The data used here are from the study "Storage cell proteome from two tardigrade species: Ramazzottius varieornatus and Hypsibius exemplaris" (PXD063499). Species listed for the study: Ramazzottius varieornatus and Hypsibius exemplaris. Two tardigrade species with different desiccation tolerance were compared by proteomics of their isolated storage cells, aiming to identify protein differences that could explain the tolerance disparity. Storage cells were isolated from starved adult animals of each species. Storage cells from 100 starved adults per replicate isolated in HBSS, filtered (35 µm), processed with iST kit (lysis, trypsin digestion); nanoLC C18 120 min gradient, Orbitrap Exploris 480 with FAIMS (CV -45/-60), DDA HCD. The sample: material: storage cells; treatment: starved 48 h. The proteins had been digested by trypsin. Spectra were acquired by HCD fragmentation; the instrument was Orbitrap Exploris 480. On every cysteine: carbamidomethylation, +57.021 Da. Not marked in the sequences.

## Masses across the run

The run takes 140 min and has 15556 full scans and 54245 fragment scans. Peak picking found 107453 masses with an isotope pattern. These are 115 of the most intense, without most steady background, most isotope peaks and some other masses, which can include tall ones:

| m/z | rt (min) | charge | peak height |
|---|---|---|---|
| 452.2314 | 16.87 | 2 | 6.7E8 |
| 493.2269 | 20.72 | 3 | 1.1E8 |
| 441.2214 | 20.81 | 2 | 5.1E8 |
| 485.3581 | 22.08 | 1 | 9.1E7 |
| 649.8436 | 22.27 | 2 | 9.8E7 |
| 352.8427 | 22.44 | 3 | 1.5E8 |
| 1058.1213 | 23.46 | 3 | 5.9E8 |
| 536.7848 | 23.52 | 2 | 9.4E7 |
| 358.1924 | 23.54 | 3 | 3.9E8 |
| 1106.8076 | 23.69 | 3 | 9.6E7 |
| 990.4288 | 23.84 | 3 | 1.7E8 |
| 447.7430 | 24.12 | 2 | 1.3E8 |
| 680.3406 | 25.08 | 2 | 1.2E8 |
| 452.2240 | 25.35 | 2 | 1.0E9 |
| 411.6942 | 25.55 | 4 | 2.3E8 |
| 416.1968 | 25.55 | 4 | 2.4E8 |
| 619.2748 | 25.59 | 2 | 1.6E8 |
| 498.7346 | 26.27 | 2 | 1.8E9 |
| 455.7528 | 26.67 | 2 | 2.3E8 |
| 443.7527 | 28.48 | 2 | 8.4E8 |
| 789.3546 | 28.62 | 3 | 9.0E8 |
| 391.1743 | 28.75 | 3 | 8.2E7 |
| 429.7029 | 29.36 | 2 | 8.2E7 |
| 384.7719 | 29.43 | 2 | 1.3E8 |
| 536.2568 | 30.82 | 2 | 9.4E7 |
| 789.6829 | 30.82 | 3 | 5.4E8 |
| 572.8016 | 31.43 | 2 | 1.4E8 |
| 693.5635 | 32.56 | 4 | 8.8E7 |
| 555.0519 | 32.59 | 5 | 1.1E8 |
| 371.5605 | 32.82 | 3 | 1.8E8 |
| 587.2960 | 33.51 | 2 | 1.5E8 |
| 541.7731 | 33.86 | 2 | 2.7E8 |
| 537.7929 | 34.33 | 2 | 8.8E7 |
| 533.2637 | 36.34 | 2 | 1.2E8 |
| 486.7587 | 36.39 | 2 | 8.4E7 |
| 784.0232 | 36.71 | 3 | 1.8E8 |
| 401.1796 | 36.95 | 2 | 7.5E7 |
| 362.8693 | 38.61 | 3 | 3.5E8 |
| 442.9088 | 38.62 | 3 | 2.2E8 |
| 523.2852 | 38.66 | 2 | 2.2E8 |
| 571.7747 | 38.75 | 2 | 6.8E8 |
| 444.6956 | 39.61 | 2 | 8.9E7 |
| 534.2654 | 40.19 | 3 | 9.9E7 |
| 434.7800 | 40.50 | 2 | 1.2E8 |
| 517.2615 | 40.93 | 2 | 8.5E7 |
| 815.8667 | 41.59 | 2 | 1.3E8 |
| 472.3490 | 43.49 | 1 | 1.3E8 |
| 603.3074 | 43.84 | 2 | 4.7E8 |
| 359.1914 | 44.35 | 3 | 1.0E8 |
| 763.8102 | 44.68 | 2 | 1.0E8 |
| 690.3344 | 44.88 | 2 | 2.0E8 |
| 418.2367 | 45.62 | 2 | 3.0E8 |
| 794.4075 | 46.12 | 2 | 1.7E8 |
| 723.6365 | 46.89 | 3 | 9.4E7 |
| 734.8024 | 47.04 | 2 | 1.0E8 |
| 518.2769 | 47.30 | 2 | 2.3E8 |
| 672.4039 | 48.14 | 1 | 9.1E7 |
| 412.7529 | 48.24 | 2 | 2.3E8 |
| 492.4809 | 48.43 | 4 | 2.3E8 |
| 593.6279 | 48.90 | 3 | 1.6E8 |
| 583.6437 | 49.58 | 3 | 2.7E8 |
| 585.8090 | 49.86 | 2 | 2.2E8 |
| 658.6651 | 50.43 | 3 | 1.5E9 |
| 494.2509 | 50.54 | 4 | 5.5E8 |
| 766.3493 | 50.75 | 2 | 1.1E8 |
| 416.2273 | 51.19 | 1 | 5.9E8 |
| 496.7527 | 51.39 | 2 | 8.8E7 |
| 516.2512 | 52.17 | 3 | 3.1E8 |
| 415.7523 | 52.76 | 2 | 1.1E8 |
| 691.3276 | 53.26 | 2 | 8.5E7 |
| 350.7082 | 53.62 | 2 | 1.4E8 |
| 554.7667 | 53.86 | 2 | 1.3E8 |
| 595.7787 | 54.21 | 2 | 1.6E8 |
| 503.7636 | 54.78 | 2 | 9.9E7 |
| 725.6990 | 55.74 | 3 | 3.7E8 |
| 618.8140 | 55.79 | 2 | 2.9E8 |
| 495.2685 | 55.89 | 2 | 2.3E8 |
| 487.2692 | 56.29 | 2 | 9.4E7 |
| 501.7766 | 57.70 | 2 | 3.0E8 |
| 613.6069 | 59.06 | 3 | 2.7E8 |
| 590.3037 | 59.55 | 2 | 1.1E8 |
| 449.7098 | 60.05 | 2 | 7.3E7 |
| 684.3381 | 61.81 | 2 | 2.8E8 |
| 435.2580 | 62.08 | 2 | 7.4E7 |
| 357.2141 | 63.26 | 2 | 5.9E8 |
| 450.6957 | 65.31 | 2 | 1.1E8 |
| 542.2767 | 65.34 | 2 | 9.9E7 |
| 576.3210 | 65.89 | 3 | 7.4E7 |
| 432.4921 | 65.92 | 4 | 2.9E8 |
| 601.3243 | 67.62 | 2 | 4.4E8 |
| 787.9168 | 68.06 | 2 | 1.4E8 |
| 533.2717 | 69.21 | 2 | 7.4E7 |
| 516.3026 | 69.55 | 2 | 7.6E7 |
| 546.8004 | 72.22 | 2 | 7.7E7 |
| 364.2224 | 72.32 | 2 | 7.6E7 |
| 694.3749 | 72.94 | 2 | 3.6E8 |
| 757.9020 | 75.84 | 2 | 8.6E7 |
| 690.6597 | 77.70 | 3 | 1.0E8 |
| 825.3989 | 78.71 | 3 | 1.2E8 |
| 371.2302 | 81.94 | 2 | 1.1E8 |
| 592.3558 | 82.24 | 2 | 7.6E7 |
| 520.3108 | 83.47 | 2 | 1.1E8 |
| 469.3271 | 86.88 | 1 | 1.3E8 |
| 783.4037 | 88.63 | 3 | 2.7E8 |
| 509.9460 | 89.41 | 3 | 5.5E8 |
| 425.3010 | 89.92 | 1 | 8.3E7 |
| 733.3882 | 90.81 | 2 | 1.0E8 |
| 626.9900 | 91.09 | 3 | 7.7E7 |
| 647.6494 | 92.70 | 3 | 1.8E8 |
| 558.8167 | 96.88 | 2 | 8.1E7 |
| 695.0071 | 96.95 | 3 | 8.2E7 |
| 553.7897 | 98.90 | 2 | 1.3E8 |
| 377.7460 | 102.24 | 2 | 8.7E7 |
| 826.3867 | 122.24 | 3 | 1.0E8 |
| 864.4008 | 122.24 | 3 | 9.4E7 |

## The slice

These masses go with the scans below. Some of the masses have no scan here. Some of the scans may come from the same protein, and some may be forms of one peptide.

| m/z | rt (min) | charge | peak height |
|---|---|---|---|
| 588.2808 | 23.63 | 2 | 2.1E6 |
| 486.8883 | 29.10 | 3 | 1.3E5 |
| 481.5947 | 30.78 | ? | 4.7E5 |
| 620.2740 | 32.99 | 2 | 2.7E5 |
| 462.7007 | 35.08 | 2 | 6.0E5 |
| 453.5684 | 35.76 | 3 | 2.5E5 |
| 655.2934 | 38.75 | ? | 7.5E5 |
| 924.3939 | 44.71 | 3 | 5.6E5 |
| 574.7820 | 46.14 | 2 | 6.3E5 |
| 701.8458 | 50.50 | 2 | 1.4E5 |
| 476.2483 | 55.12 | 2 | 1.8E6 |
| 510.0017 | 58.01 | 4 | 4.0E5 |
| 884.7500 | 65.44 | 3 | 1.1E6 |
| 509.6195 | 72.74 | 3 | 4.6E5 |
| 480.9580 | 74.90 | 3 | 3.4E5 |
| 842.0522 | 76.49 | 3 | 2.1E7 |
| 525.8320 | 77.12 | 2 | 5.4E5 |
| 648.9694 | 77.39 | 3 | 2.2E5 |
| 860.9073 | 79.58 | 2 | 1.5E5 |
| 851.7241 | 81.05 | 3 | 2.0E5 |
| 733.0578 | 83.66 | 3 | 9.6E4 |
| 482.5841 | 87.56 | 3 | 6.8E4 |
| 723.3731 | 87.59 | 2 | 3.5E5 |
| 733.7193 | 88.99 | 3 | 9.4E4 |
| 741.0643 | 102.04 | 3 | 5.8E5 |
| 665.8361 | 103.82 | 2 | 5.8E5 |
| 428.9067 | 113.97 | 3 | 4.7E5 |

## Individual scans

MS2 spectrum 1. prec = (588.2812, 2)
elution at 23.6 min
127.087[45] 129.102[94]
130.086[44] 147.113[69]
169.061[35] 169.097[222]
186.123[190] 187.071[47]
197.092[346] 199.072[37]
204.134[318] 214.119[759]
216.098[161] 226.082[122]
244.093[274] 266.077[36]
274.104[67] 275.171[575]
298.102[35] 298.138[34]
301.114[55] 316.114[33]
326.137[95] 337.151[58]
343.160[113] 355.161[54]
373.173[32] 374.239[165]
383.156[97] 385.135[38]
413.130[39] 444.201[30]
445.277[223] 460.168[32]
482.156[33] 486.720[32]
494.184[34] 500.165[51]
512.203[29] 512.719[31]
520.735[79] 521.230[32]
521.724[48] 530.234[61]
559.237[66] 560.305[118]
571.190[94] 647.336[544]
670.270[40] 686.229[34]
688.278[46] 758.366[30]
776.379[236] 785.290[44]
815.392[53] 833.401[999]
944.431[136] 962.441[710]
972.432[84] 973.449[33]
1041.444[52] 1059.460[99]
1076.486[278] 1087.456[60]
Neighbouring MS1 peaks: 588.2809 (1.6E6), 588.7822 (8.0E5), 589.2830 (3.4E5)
Likeliest peptide: VNEGESDAVAGK [almost certain]
Fragment annotation:
833.401	y9
214.119	b2
962.441	y10
275.171	y3
647.336	y7
197.092	b2-NH3
204.134	y2
1076.486	y11
244.093	internal NE
776.379	y8
445.277	y5
186.123	a2
374.239	y4
216.098	internal NE-CO
944.431	y10-H2O
226.082	internal NE-H2O
560.305	y6
343.160	b3
1059.460	y11-NH3
383.156	b4-NH3
326.137	b3-NH3
129.102	y1-H2O
972.432	b10
147.113	y1
274.104	internal GES
530.234	y11-NH3²⁺
301.114	internal NEG
815.392	y9-H2O
187.071	internal EG
130.086	y1-NH3
785.290	b8-NH3
169.061	internal EG-H2O
298.102	internal EGE-H2O
316.114	internal EGE
373.173	internal SDAV
758.366	y8-H2O
512.203	b5-NH3

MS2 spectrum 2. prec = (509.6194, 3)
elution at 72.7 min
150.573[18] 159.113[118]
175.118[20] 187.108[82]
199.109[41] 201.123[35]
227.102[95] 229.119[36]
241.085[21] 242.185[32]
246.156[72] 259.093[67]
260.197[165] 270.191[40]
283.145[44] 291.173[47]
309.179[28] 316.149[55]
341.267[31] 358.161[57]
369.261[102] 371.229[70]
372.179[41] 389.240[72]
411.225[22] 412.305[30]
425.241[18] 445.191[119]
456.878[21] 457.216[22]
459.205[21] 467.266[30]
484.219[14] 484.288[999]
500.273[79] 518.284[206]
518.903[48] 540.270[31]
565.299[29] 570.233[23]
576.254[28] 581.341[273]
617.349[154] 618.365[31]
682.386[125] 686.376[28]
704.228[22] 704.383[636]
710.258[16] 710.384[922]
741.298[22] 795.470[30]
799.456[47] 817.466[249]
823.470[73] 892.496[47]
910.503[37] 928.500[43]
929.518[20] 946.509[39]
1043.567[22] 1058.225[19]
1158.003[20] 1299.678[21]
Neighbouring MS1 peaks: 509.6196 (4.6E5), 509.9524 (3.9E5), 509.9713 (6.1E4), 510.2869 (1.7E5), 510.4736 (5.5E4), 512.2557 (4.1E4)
Likeliest peptide: RLVDPELSVEELK [almost certain]
Fragment annotation:
484.288	b4
710.384	b6
704.383	y6
581.341	b5
817.466	y7
518.284	y4
260.197	y2
617.349	y5
682.386	a6
445.191	internal SVEE
159.113	internal SV-CO
369.261	b3
227.102	internal PE
187.108	internal SV
500.273	y4-H2O
823.470	b7
389.240	y3
371.229	y3-H2O
259.093	internal EE
358.161	internal VEE
316.149	internal SVE
892.496	b8-H2O
799.456	y7-H2O
291.173	b5²⁺
928.500	y8-H2O
199.109	internal PE-CO
372.179	internal EEL
270.191	b2
946.509	y8
910.503	b8
229.119	internal VE
201.123	internal LS
242.185	y2-H2O
341.267	a3
795.470	a7
467.266	b4-NH3
309.179	y5²⁺
686.376	y6-H2O
1043.567	y9
425.241	internal LVDP

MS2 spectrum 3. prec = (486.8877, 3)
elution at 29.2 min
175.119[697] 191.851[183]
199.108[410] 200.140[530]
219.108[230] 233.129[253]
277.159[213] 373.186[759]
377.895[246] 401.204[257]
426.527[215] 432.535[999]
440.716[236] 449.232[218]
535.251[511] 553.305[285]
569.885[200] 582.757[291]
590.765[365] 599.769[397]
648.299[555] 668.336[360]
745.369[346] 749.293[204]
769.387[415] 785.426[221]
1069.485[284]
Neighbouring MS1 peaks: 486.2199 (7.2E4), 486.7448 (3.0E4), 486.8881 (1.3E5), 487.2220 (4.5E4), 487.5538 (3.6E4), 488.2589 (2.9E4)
Likeliest peptide: YPEGDQTDSYKR [almost certain]
Fragment annotation:
432.535	y11³⁺
175.119	y1
648.299	y11²⁺
535.251	y9²⁺
769.387	y6
599.769	y10²⁺
590.765	y10-H2O²⁺
668.336	y5
553.305	y4
1069.485	y9
233.129	a2
440.716	y7-NH3²⁺
449.232	y7²⁺
277.159	y4²⁺

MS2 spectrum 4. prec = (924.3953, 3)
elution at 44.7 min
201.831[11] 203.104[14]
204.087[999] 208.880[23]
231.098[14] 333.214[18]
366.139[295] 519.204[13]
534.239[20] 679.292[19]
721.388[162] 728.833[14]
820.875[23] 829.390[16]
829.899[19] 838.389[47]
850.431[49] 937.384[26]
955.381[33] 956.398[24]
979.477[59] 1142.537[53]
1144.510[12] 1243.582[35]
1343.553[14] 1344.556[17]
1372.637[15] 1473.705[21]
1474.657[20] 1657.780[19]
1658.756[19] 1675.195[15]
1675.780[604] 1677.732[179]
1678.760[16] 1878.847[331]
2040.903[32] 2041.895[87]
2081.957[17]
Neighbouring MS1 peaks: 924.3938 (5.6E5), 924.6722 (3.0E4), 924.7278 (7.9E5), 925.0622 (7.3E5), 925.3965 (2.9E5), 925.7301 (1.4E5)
Likeliest peptide: TTTETYEEPQYSVK with O-linked sugar of composition HexNAc3Hex3 (+1095.397 Da); the site is not settled [highly likely]
Fragment annotation:
204.087	HexNAc oxonium
1675.780	Y0
1878.847	Y1
366.139	HexHexNAc oxonium
721.388	y6
979.477	y8
1142.537	y9
850.431	y7
838.389	Y0²⁺
1243.582	y10
955.381	b8
937.384	b8-H2O
534.239	b5
679.292	b6-H2O
333.214	y3
1344.556	b11+i
1372.637	y11
231.098	internal TE
728.833	y12-NH3²⁺
1343.553	b11
203.104	b2

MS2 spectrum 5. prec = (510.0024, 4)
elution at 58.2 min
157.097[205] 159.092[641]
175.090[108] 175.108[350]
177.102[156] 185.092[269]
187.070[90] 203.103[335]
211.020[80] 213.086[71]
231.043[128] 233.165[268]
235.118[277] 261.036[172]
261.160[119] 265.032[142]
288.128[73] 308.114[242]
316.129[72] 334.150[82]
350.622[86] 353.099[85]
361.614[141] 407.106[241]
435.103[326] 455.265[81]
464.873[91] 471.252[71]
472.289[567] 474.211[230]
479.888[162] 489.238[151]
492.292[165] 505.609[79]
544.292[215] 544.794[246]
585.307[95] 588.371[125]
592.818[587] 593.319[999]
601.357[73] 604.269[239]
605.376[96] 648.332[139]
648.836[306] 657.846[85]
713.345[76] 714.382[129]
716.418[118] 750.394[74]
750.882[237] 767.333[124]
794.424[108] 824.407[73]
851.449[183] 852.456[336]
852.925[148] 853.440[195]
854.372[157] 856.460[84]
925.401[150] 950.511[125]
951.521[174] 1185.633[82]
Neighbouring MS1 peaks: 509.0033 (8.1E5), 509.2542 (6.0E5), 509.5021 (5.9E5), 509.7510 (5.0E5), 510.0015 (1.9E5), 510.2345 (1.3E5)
Likeliest peptide: TTEGFWEPHVHNQPSIR via the M+2 peak [highly likely]
Fragment annotation:
593.319	y10²⁺+i
159.092	immonium W
592.818	y10²⁺
472.289	y4
175.108	a2
852.456	y7+i
203.103	b2
648.836	y11-H2O²⁺+i
185.092	b2-H2O
544.794	y9²⁺+i
544.292	y9²⁺
851.449	y7
951.521	y8+i
648.332	y11-H2O²⁺
950.511	y8
455.265	y4-NH3
713.345	internal PHVHNQ

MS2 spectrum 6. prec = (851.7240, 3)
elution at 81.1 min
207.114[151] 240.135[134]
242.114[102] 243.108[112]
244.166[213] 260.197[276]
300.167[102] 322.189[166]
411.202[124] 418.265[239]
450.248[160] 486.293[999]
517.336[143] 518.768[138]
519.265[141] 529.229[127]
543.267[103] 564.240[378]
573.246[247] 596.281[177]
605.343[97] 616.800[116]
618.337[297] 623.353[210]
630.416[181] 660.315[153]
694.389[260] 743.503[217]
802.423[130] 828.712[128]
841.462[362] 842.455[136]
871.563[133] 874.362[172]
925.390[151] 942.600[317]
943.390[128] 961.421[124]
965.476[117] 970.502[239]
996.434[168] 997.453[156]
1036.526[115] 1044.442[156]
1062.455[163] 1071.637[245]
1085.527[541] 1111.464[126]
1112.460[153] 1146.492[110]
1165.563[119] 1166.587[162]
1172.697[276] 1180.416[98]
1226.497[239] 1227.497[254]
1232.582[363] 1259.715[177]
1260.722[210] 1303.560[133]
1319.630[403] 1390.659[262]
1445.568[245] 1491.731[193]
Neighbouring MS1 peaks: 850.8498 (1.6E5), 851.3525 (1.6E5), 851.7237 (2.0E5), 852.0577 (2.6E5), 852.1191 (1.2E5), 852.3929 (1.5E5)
Likeliest peptide: APNQGQYDSTTASFDEFAHPELK [almost certain]
Fragment annotation:
486.293	y4
1085.527	y9
1319.630	y11
1232.582	y10
841.462	y7
260.197	y2
1390.659	y12
694.389	y6
970.502	y8
623.353	y5
1491.731	y13
596.281	b6
874.362	b8
1062.455	b10
1044.442	b10-H2O
660.315	y11²⁺
1303.560	b13-H2O
943.390	b9-H2O
411.202	b4
616.800	y10²⁺
243.108	internal NQ
1146.492	b11-NH3
543.267	y9²⁺
605.343	y5-H2O

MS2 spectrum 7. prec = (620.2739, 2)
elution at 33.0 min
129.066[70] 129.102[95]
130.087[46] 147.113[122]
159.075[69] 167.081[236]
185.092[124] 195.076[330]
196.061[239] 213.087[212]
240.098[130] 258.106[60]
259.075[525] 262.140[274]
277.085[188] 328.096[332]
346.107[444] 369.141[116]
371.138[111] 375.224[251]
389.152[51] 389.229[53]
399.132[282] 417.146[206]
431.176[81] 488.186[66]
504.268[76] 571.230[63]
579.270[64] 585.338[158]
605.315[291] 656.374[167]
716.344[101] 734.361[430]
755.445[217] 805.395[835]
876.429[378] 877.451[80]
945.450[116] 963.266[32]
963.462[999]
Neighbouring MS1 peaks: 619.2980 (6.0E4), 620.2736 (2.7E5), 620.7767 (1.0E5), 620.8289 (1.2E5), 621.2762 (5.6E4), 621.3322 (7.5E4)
Likeliest peptide: EM[Oxidation]SAAETELDK [almost certain]
Fragment annotation:
963.462	y9
805.395	y7
259.075	b2-H2O
346.107	b3-H2O
734.361	y6
876.429	y8
605.315	y5
262.140	y2
375.224	y3
213.087	b2-CH4SO
417.146	b4-H2O
277.085	b2
147.113	y1
945.450	y9-H2O
716.344	y6-H2O
129.102	y1-H2O
431.176	internal AETE
504.268	y4
159.075	internal SA
488.186	b5-H2O
130.087	y1-NH3

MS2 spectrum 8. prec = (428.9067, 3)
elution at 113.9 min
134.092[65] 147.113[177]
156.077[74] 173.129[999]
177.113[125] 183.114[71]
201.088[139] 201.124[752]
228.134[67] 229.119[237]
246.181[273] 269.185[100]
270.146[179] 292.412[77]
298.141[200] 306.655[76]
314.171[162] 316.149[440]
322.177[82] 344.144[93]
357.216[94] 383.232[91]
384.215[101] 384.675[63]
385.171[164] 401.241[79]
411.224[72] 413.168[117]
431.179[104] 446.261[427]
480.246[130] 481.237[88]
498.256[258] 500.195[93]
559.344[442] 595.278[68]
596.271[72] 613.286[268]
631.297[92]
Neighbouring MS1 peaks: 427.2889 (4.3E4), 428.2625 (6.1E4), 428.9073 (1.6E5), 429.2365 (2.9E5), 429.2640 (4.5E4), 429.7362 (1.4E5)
Likeliest peptide: not identified

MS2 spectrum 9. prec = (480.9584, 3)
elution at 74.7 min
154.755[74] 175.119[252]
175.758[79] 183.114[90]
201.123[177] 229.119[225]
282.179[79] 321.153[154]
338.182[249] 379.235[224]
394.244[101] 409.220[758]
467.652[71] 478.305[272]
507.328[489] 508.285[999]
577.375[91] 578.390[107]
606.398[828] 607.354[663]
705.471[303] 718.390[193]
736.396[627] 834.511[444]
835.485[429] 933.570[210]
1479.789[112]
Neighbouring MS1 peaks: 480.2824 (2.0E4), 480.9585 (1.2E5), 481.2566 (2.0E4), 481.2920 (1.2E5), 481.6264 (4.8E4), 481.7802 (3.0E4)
Likeliest peptide: KPPALVVEVVAYR [almost certain]
Fragment annotation:
508.285	y4
606.398	b6
409.220	y3
607.354	y5
736.396	y6
507.328	b5
834.511	b8
705.471	b7
478.305	internal PPALV
175.119	y1
338.182	y2
229.119	internal VE
379.235	internal PPAL
933.570	b9
718.390	y6-H2O
201.123	internal VE-CO
321.153	y2-NH3
394.244	b4
282.179	internal PAL

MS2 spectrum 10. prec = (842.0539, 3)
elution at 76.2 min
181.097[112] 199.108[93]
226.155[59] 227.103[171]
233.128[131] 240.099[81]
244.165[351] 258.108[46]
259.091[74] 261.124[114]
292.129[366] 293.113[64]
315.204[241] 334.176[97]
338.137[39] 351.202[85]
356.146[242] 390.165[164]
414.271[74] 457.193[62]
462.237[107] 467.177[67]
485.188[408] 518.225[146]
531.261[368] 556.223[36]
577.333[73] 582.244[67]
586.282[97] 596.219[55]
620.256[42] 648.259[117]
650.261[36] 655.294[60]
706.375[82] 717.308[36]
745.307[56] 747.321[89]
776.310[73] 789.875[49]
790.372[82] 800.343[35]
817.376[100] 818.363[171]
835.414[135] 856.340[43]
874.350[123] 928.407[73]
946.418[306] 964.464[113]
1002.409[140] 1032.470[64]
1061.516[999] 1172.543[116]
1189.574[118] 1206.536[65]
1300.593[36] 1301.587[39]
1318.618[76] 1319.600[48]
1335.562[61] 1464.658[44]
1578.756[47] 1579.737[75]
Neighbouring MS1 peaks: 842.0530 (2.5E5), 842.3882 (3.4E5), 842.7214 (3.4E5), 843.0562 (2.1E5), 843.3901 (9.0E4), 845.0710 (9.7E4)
Likeliest peptide: AVYQPEEEPYEQPEEEYVAPK [almost certain]
Fragment annotation:
1061.516	y9
485.188	internal PEEE
531.261	y9²⁺
292.129	internal YQ
244.165	y2
946.418	b8
356.146	internal PEE
315.204	y3
227.103	internal PE
390.165	internal EPY
518.225	internal YQPE
835.414	y7
233.128	internal PY-CO
1189.574	y10
1172.543	y10-NH3
261.124	internal PY
964.464	y8
462.237	b4
817.376	b7
334.176	b3
586.282	y10-H2O²⁺
199.108	internal PE-CO
747.321	internal PEEEYV
706.375	y6
790.372	y13²⁺+i
240.099	internal EQ-H2O
1318.618	y11
259.091	internal EE
414.271	y4
577.333	y5
928.407	b8-H2O
582.244	internal PEEEP
1206.536	b10
293.113	internal YE
1335.562	b11
226.155	y2-H2O
745.307	internal PEEEPY
789.875	y13²⁺
1578.756	y13
258.108	internal EQ
1464.658	y12-NH3
1301.587	y11-NH3
338.137	internal PEE-H2O
1300.593	y11-H2O
800.343	b7-NH3

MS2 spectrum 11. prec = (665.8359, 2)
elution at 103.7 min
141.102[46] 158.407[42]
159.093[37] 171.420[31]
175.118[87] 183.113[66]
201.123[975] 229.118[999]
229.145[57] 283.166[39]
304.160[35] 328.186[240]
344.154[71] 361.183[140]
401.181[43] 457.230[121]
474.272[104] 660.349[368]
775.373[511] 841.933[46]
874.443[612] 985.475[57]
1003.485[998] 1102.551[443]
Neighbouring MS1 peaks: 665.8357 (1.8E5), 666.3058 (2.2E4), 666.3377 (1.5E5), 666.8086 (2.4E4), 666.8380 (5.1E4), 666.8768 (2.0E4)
Likeliest peptide: DLVEVDWIGER [almost certain]
Fragment annotation:
229.118	b2
1003.485	y8
201.123	a2
874.443	y7
775.373	y6
1102.551	y9
660.349	y5
328.186	b3
361.183	y3
457.230	b4
474.272	y4
175.118	y1
344.154	y3-NH3
985.475	y8-H2O
401.181	internal VDW
159.093	immonium W
304.160	y2

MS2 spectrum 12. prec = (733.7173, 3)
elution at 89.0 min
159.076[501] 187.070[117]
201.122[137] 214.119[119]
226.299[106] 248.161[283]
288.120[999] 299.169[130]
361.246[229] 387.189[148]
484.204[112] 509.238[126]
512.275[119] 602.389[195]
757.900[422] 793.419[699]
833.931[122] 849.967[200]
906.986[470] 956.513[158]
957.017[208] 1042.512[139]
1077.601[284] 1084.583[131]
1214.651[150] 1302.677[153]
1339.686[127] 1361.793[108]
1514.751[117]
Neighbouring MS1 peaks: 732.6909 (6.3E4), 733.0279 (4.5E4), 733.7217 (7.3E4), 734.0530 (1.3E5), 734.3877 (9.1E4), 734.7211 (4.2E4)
Likeliest peptide: TGEVNLAGGVSHGFGVDAGILTK [almost certain]
Fragment annotation:
288.120	b3
793.419	y17²⁺
159.076	b2
906.986	y19²⁺
757.900	y16²⁺
1077.601	y11
248.161	y2
361.246	y3
957.017	y20²⁺+i
849.967	y18²⁺
602.389	y6
956.513	y20²⁺
1214.651	y12
387.189	b4
214.119	internal VN
187.070	internal GE
484.204	b5-NH3

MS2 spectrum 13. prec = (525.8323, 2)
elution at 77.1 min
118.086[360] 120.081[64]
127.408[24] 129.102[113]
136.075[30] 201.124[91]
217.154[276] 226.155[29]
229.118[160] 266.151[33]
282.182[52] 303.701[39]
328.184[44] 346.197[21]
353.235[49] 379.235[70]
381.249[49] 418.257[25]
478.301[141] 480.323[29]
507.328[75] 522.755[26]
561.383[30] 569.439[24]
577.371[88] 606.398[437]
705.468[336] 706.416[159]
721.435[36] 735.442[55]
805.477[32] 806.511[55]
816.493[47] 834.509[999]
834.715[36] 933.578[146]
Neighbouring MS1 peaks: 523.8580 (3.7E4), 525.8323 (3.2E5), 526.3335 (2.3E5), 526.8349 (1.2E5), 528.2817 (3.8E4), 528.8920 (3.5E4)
Against scan 9, this peptide measures about 390.20 Da lighter. The peaks in common include scan 9's b5, b6, b7, b8 and b9. Shifted by that mass: scan 9's y4 to 118.086 (y1 here), y5 to 217.154 (y2 here), y6 to 346.197 (y3 here).
Likeliest peptide: KPPALVVEVV [almost certain]
Fragment annotation:
834.509	b8
606.398	b6
118.086	y1
705.468	b7
217.154	y2
229.118	internal VE
933.578	b9
478.301	internal PPALV
201.124	internal VE-CO
577.371	internal PPALVV
507.328	b5
379.235	internal PPAL
806.511	a8
282.182	internal PAL
353.235	b7²⁺
381.249	internal PALV
816.493	b8-H2O
328.184	y3-H2O
303.701	b6²⁺
266.151	internal PPA
226.155	b2
346.197	y3

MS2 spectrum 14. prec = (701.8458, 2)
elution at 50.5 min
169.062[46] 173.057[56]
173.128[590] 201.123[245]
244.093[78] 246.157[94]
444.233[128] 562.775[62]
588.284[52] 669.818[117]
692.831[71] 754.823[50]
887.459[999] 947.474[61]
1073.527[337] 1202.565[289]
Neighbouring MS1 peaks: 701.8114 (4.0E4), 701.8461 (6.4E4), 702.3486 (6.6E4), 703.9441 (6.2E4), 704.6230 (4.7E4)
Likeliest peptide: SIEGEPSQLSEAR [highly likely]
Fragment annotation:
887.459	y8
173.128	a2
1073.527	y10
1202.565	y11
201.123	b2
444.233	y8²⁺
246.157	y2

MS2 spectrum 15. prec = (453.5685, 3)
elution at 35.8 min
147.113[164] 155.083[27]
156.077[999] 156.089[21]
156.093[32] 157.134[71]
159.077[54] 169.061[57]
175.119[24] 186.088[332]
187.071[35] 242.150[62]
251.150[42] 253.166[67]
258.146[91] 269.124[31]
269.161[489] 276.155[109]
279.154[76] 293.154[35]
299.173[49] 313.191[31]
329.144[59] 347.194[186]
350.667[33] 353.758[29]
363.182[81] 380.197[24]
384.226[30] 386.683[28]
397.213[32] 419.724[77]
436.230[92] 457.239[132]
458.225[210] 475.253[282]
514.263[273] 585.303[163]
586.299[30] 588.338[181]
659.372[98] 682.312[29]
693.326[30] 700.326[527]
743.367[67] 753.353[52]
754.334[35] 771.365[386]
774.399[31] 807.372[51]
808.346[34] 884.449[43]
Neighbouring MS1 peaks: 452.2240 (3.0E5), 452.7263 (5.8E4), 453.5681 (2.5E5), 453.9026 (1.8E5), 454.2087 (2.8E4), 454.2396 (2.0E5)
Likeliest peptide: LREDADALQAEK [almost certain]
Fragment annotation:
700.326	b6
771.365	b7
475.253	y4
514.263	b4
458.225	y4-NH3
347.194	y3
588.338	y5
147.113	y1
585.303	b5
457.239	y4-H2O
276.155	y2
659.372	y6
258.146	y2-H2O
743.367	a7
253.166	b2-NH3
242.150	internal LQ
329.144	internal QAE
159.077	internal DA-CO
753.353	b7-H2O
884.449	b8
754.334	b7-NH3
187.071	internal DA
293.154	b5²⁺
350.667	b6²⁺
774.399	y7
384.226	internal ALQA
682.312	b6-H2O

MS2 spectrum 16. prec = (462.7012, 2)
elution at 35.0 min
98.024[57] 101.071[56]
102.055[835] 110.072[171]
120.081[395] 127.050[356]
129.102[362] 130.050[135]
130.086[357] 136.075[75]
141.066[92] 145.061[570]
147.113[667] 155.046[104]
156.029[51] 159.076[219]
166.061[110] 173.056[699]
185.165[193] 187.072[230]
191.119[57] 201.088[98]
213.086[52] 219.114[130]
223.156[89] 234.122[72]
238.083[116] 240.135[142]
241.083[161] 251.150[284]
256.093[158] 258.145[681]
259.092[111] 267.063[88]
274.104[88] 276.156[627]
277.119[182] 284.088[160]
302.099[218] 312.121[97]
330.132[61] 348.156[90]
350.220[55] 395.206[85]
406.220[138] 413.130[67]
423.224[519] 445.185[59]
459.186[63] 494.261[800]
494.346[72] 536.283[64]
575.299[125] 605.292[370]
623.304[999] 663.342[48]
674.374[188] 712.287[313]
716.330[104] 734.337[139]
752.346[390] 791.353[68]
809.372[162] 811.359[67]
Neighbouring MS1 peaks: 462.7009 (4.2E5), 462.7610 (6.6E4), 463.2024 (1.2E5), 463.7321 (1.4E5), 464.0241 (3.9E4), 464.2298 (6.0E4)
Likeliest peptide: DGEEAFEK [almost certain]
Fragment annotation:
623.304	y5
102.055	immonium E
494.261	y4
173.056	b2
258.145	y2-H2O
147.113	y1
276.156	y2
145.061	a2
423.224	y3
120.081	immonium F
752.346	y6
605.292	y5-H2O
129.102	y1-H2O
130.086	y1-NH3
187.072	internal GE
159.076	internal GE-CO
302.099	b3
277.119	internal FE
809.372	y7
241.083	internal EE-H2O
284.088	b3-H2O
734.337	y6-H2O
219.114	internal AF
259.092	internal EE
155.046	b2-H2O
201.088	internal EA
312.121	internal EEA-H2O
348.156	internal EAF
274.104	a3
791.353	y7-H2O
413.130	b4-H2O
330.132	internal EEA
191.119	internal AF-CO

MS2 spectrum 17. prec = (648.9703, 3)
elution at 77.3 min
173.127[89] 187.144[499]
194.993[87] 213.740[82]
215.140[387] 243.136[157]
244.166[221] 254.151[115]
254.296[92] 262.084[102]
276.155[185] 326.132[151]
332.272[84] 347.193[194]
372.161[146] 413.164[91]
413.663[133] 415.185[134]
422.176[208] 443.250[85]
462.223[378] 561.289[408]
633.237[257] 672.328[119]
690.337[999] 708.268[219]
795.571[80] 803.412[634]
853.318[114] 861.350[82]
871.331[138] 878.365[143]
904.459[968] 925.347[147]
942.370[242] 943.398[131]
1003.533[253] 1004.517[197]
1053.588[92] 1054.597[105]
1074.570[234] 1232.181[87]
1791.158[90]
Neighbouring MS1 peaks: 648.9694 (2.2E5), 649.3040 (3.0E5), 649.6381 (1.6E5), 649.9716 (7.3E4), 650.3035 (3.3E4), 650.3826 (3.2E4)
Likeliest peptide: EIM[Oxidation]NM[Oxidation]GYAVTIEVDAEK [almost certain]
Fragment annotation:
690.337	y6
904.459	y8
803.412	y7
561.289	y5
215.140	a2
462.223	y4
633.237	b5-H2O
1003.533	y9
942.370	b8
1074.570	y10
708.268	b6
347.193	y3
276.155	y2
243.136	b2
925.347	b8-NH3
372.161	b3-H2O
871.331	b7
415.185	internal EVDA
672.328	y6-H2O
853.318	b7-H2O
262.084	internal M[Oxidation]N
443.250	internal VTIE

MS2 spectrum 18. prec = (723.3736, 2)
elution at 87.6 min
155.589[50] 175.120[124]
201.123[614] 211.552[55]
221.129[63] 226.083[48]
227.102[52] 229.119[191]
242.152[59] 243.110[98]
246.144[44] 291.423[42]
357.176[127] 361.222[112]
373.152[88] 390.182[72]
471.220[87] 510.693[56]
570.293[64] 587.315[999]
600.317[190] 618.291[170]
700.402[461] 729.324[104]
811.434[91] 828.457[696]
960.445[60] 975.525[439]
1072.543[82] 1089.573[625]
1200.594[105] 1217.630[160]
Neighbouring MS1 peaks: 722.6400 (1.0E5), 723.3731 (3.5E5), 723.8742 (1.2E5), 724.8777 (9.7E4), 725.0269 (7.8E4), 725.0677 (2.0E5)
Likeliest peptide: DIQNFQLPESVR [almost certain]
Fragment annotation:
587.315	y5
828.457	y7
1089.573	y9
201.123	a2
700.402	y6
975.525	y8
229.119	b2
600.317	y10-H2O²⁺
618.291	b5
1217.630	y10
357.176	b3
175.120	y1
361.222	y3
1200.594	y10-NH3
729.324	b6-NH3
243.110	internal QN
811.434	y7-NH3
471.220	b4
1072.543	y9-NH3
570.293	y5-NH3
242.152	internal IQ
227.102	internal PE

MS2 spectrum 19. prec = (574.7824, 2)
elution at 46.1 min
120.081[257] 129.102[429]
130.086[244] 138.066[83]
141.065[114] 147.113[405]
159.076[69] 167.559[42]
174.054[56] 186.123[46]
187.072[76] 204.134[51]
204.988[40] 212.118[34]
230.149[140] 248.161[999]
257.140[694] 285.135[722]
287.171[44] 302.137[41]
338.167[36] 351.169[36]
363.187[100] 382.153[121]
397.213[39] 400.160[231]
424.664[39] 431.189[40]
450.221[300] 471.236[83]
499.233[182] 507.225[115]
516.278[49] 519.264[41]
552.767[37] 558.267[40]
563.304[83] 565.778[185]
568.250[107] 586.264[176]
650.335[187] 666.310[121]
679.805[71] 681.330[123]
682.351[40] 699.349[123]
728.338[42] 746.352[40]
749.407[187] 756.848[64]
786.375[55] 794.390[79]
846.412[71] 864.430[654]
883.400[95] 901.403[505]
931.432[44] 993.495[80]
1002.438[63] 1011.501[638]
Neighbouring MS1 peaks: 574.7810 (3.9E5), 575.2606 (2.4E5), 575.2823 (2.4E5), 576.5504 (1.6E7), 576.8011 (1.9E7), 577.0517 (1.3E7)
Likeliest peptide: HFDVSISDTK [almost certain]
Fragment annotation:
248.161	y2
285.135	b2
257.140	a2
864.430	y8
1011.501	y9
901.403	b8
129.102	y1-H2O
147.113	y1
450.221	y4
120.081	immonium F
130.086	y1-NH3
400.160	b3
749.407	y7
650.335	y6
565.778	prec-H2O²⁺
499.233	b4
586.264	b5
230.149	y2-H2O
699.349	b6
681.330	b6-H2O
382.153	b3-H2O
568.250	b5-H2O
363.187	y3
883.400	b8-H2O
471.236	a4
563.304	y5
993.495	y9-H2O
846.412	y8-H2O
1002.438	b9
786.375	b7
302.137	internal DVS
558.267	a5

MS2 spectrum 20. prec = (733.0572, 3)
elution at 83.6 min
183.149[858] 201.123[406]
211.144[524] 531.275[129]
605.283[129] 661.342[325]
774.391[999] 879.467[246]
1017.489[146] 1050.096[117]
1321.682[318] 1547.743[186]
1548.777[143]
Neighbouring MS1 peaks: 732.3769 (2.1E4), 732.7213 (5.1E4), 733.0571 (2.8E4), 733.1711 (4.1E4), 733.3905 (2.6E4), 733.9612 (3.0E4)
Likeliest peptide: EVPLPIPEPIVTHQDPTGEK via the M+1 peak [about even]
Fragment annotation:
774.391	y14²⁺
183.149	internal PL-CO
211.144	internal PL
201.123	a2
661.342	y12²⁺
1321.682	y12
879.467	y16²⁺
1547.743	y14
531.275	y5

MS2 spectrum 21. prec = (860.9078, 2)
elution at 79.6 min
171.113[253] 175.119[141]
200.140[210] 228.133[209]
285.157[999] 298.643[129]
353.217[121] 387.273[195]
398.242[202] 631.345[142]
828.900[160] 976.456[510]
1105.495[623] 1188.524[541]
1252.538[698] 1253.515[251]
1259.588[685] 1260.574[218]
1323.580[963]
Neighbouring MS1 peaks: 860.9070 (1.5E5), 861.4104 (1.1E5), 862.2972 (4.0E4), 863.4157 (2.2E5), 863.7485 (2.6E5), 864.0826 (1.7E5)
Likeliest peptide: GLNLAM[Oxidation]EDTEEDVLR [almost certain]
Fragment annotation:
285.157	b3
1323.580	y11
1252.538	y10
1105.495	y9
976.456	y8
171.113	b2
200.140	internal LN-CO
228.133	internal LN
398.242	b4
387.273	y3
631.345	y5
175.119	y1

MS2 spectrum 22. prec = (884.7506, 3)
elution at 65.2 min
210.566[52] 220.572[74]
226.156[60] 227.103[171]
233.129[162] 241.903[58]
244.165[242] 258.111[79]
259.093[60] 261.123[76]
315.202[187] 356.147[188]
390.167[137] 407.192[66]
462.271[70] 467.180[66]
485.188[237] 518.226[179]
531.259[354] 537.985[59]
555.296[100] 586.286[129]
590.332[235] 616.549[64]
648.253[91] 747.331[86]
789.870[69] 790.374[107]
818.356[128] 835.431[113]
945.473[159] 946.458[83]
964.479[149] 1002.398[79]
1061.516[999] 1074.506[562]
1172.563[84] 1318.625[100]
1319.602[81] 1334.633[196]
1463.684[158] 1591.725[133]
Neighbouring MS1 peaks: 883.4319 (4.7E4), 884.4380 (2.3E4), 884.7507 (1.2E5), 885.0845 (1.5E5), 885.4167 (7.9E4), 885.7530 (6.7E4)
Relative to scan 10, the neutral mass is about 128.09 Da heavier. Shared peaks include that scan's y2, y3, y7, y8, y9, y9²⁺, y11 and y13²⁺. Moved by the same mass: scan 10's b3 to 462.271 (b4 here), b4 to 590.332 (b5 here), b7 to 945.473 (b8 here), b8 to 1074.506 (b9 here), b10 to 1334.633 (b11 here).
Likeliest peptide: KAVYQPEEEPYEQPEEEYVAPK [almost certain]
Fragment annotation:
1061.516	y9
1074.506	b9
531.259	y9²⁺
244.165	y2
485.188	internal PEEE
590.332	b5
1334.633	b11
356.147	internal PEE
315.202	y3
518.226	internal YQPE
227.103	internal PE
233.129	internal PY-CO
945.473	b8
1463.684	b12
964.479	y8
390.167	internal EPY
1591.725	b13
586.286	b10²⁺
835.431	y7
790.374	y13²⁺+i
1318.625	y11
648.253	internal PEEEY
1172.563	y10-NH3
946.458	y8-H2O
258.111	internal EQ
261.123	internal PY
462.271	b4
789.870	y13²⁺
226.156	y2-H2O
259.093	internal EE

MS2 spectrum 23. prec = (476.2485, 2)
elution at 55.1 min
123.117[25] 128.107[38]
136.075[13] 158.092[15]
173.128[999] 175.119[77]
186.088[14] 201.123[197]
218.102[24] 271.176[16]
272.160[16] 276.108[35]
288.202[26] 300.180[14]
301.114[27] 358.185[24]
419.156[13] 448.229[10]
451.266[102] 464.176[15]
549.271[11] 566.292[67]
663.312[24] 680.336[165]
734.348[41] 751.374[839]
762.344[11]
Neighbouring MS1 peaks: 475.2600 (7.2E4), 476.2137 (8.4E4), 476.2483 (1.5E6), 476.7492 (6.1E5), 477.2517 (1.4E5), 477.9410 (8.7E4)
Likeliest peptide: SIANDYLR [almost certain]
Fragment annotation:
173.128	a2
751.374	y6
201.123	b2
680.336	y5
451.266	y3
175.119	y1
566.292	y4
734.348	y6-NH3
301.114	internal AND
288.202	y2
663.312	y5-NH3
272.160	b3
271.176	y2-NH3
158.092	y1-NH3
464.176	internal ANDY
186.088	internal AN
136.075	immonium Y
549.271	y4-NH3

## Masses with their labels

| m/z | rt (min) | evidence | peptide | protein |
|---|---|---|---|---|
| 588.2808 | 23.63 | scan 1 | VNEGESDAVAGK | Uncharacterized protein (A0A1D1UGB4) |
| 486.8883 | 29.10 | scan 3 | YPEGDQTDSYKR | acireductone dioxygenase (Fe(2+)-requiring) (A0A1D1UVG6) |
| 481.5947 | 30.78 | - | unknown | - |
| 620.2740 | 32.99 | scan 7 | EM[Oxidation]SAAETELDK | Uncharacterized protein (A0A1D1UXI8) |
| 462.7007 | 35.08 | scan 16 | DGEEAFEK | acireductone dioxygenase (Fe(2+)-requiring) (A0A1D1UVG6) |
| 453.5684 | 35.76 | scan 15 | LREDADALQAEK | Uncharacterized protein (A0A1D1UXI8) |
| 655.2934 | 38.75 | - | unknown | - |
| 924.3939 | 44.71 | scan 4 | TTTETYEEPQYSVK with O-linked sugar of composition HexNAc3Hex3 (+1095.397 Da); the site is not settled | Uncharacterized protein (A0A1D1V6K8) |
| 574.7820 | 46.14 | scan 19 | HFDVSISDTK | Uncharacterized protein (A0A1D1UXI8) |
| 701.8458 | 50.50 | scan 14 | SIEGEPSQLSEAR | SH3 domain-containing protein (A0A1D1VKI3) |
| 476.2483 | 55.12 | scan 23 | SIANDYLR | Uncharacterized protein (A0A1D1UGB4) |
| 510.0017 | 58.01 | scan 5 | TTEGFWEPHVHNQPSIR via the M+2 peak | acireductone dioxygenase (Fe(2+)-requiring) (A0A1D1UVG6) |
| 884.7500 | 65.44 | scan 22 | KAVYQPEEEPYEQPEEEYVAPK | Uncharacterized protein (A0A1D1V6K8) |
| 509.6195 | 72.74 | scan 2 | RLVDPELSVEELK | Uncharacterized protein (A0A1D1UGB4) |
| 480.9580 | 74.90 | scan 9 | KPPALVVEVVAYR | Uncharacterized protein (A0A1D1V6K8) |
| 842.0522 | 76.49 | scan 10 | AVYQPEEEPYEQPEEEYVAPK | Uncharacterized protein (A0A1D1V6K8) |
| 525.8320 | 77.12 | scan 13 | KPPALVVEVV | Uncharacterized protein (A0A1D1V6K8) |
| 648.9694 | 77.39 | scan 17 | EIM[Oxidation]NM[Oxidation]GYAVTIEVDAEK | acireductone dioxygenase (Fe(2+)-requiring) (A0A1D1UVG6) |
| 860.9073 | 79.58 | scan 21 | GLNLAM[Oxidation]EDTEEDVLR | Uncharacterized protein (A0A1D1UXI8) |
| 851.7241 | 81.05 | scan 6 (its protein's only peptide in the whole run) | APNQGQYDSTTASFDEFAHPELK | HIG1 domain-containing protein (A0A1D1V676) (rests on one peptide) |
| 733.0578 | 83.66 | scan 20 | EVPLPIPEPIVTHQDPTGEK via the M+1 peak (uncertain) | SH3 domain-containing protein (A0A1D1VKI3), if the peptide is right |
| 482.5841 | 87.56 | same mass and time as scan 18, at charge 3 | DIQNFQLPESVR | Attacin C-terminal domain-containing protein (A0A1D1V618) |
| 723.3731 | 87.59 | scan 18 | DIQNFQLPESVR | Attacin C-terminal domain-containing protein (A0A1D1V618) |
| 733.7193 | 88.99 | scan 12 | TGEVNLAGGVSHGFGVDAGILTK | Attacin C-terminal domain-containing protein (A0A1D1V618) |
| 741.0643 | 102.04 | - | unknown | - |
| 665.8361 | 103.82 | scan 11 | DLVEVDWIGER | Uncharacterized protein (A0A1D1UGB4) |
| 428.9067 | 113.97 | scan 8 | unknown | - |

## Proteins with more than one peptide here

- Scans 1, 2, 11 and 23: 4 peptides of Uncharacterized protein (RvY_00406-1, A0A1D1UGB4). These scans cover residues 2-13, 201-221 and 322-332 of its 339 residues.
- Scans 3, 5, 16 and 17: 4 peptides of acireductone dioxygenase (Fe(2+)-requiring) (RvY_04523-1, A0A1D1UVG6). These scans cover residues 66-107 and 172-183 of its 210 residues.
- Scans 4, 9, 10, 13 and 22: 5 peptides of Uncharacterized protein (RvY_08640-1, A0A1D1V6K8). These scans cover residues 30-51, 242-255 and 266-278 of its 295 residues.
- Scans 7, 15, 19 and 21: 4 peptides of Uncharacterized protein (RvY_05121-1, A0A1D1UXI8). These scans cover residues 104-115, 141-155, 174-184 and 192-201 of its 271 residues.
- Scans 12 and 18: 2 peptides of Attacin C-terminal domain-containing protein (RvY_07102-1, A0A1D1V618). These scans cover residues 42-53 and 73-95 of its 170 residues.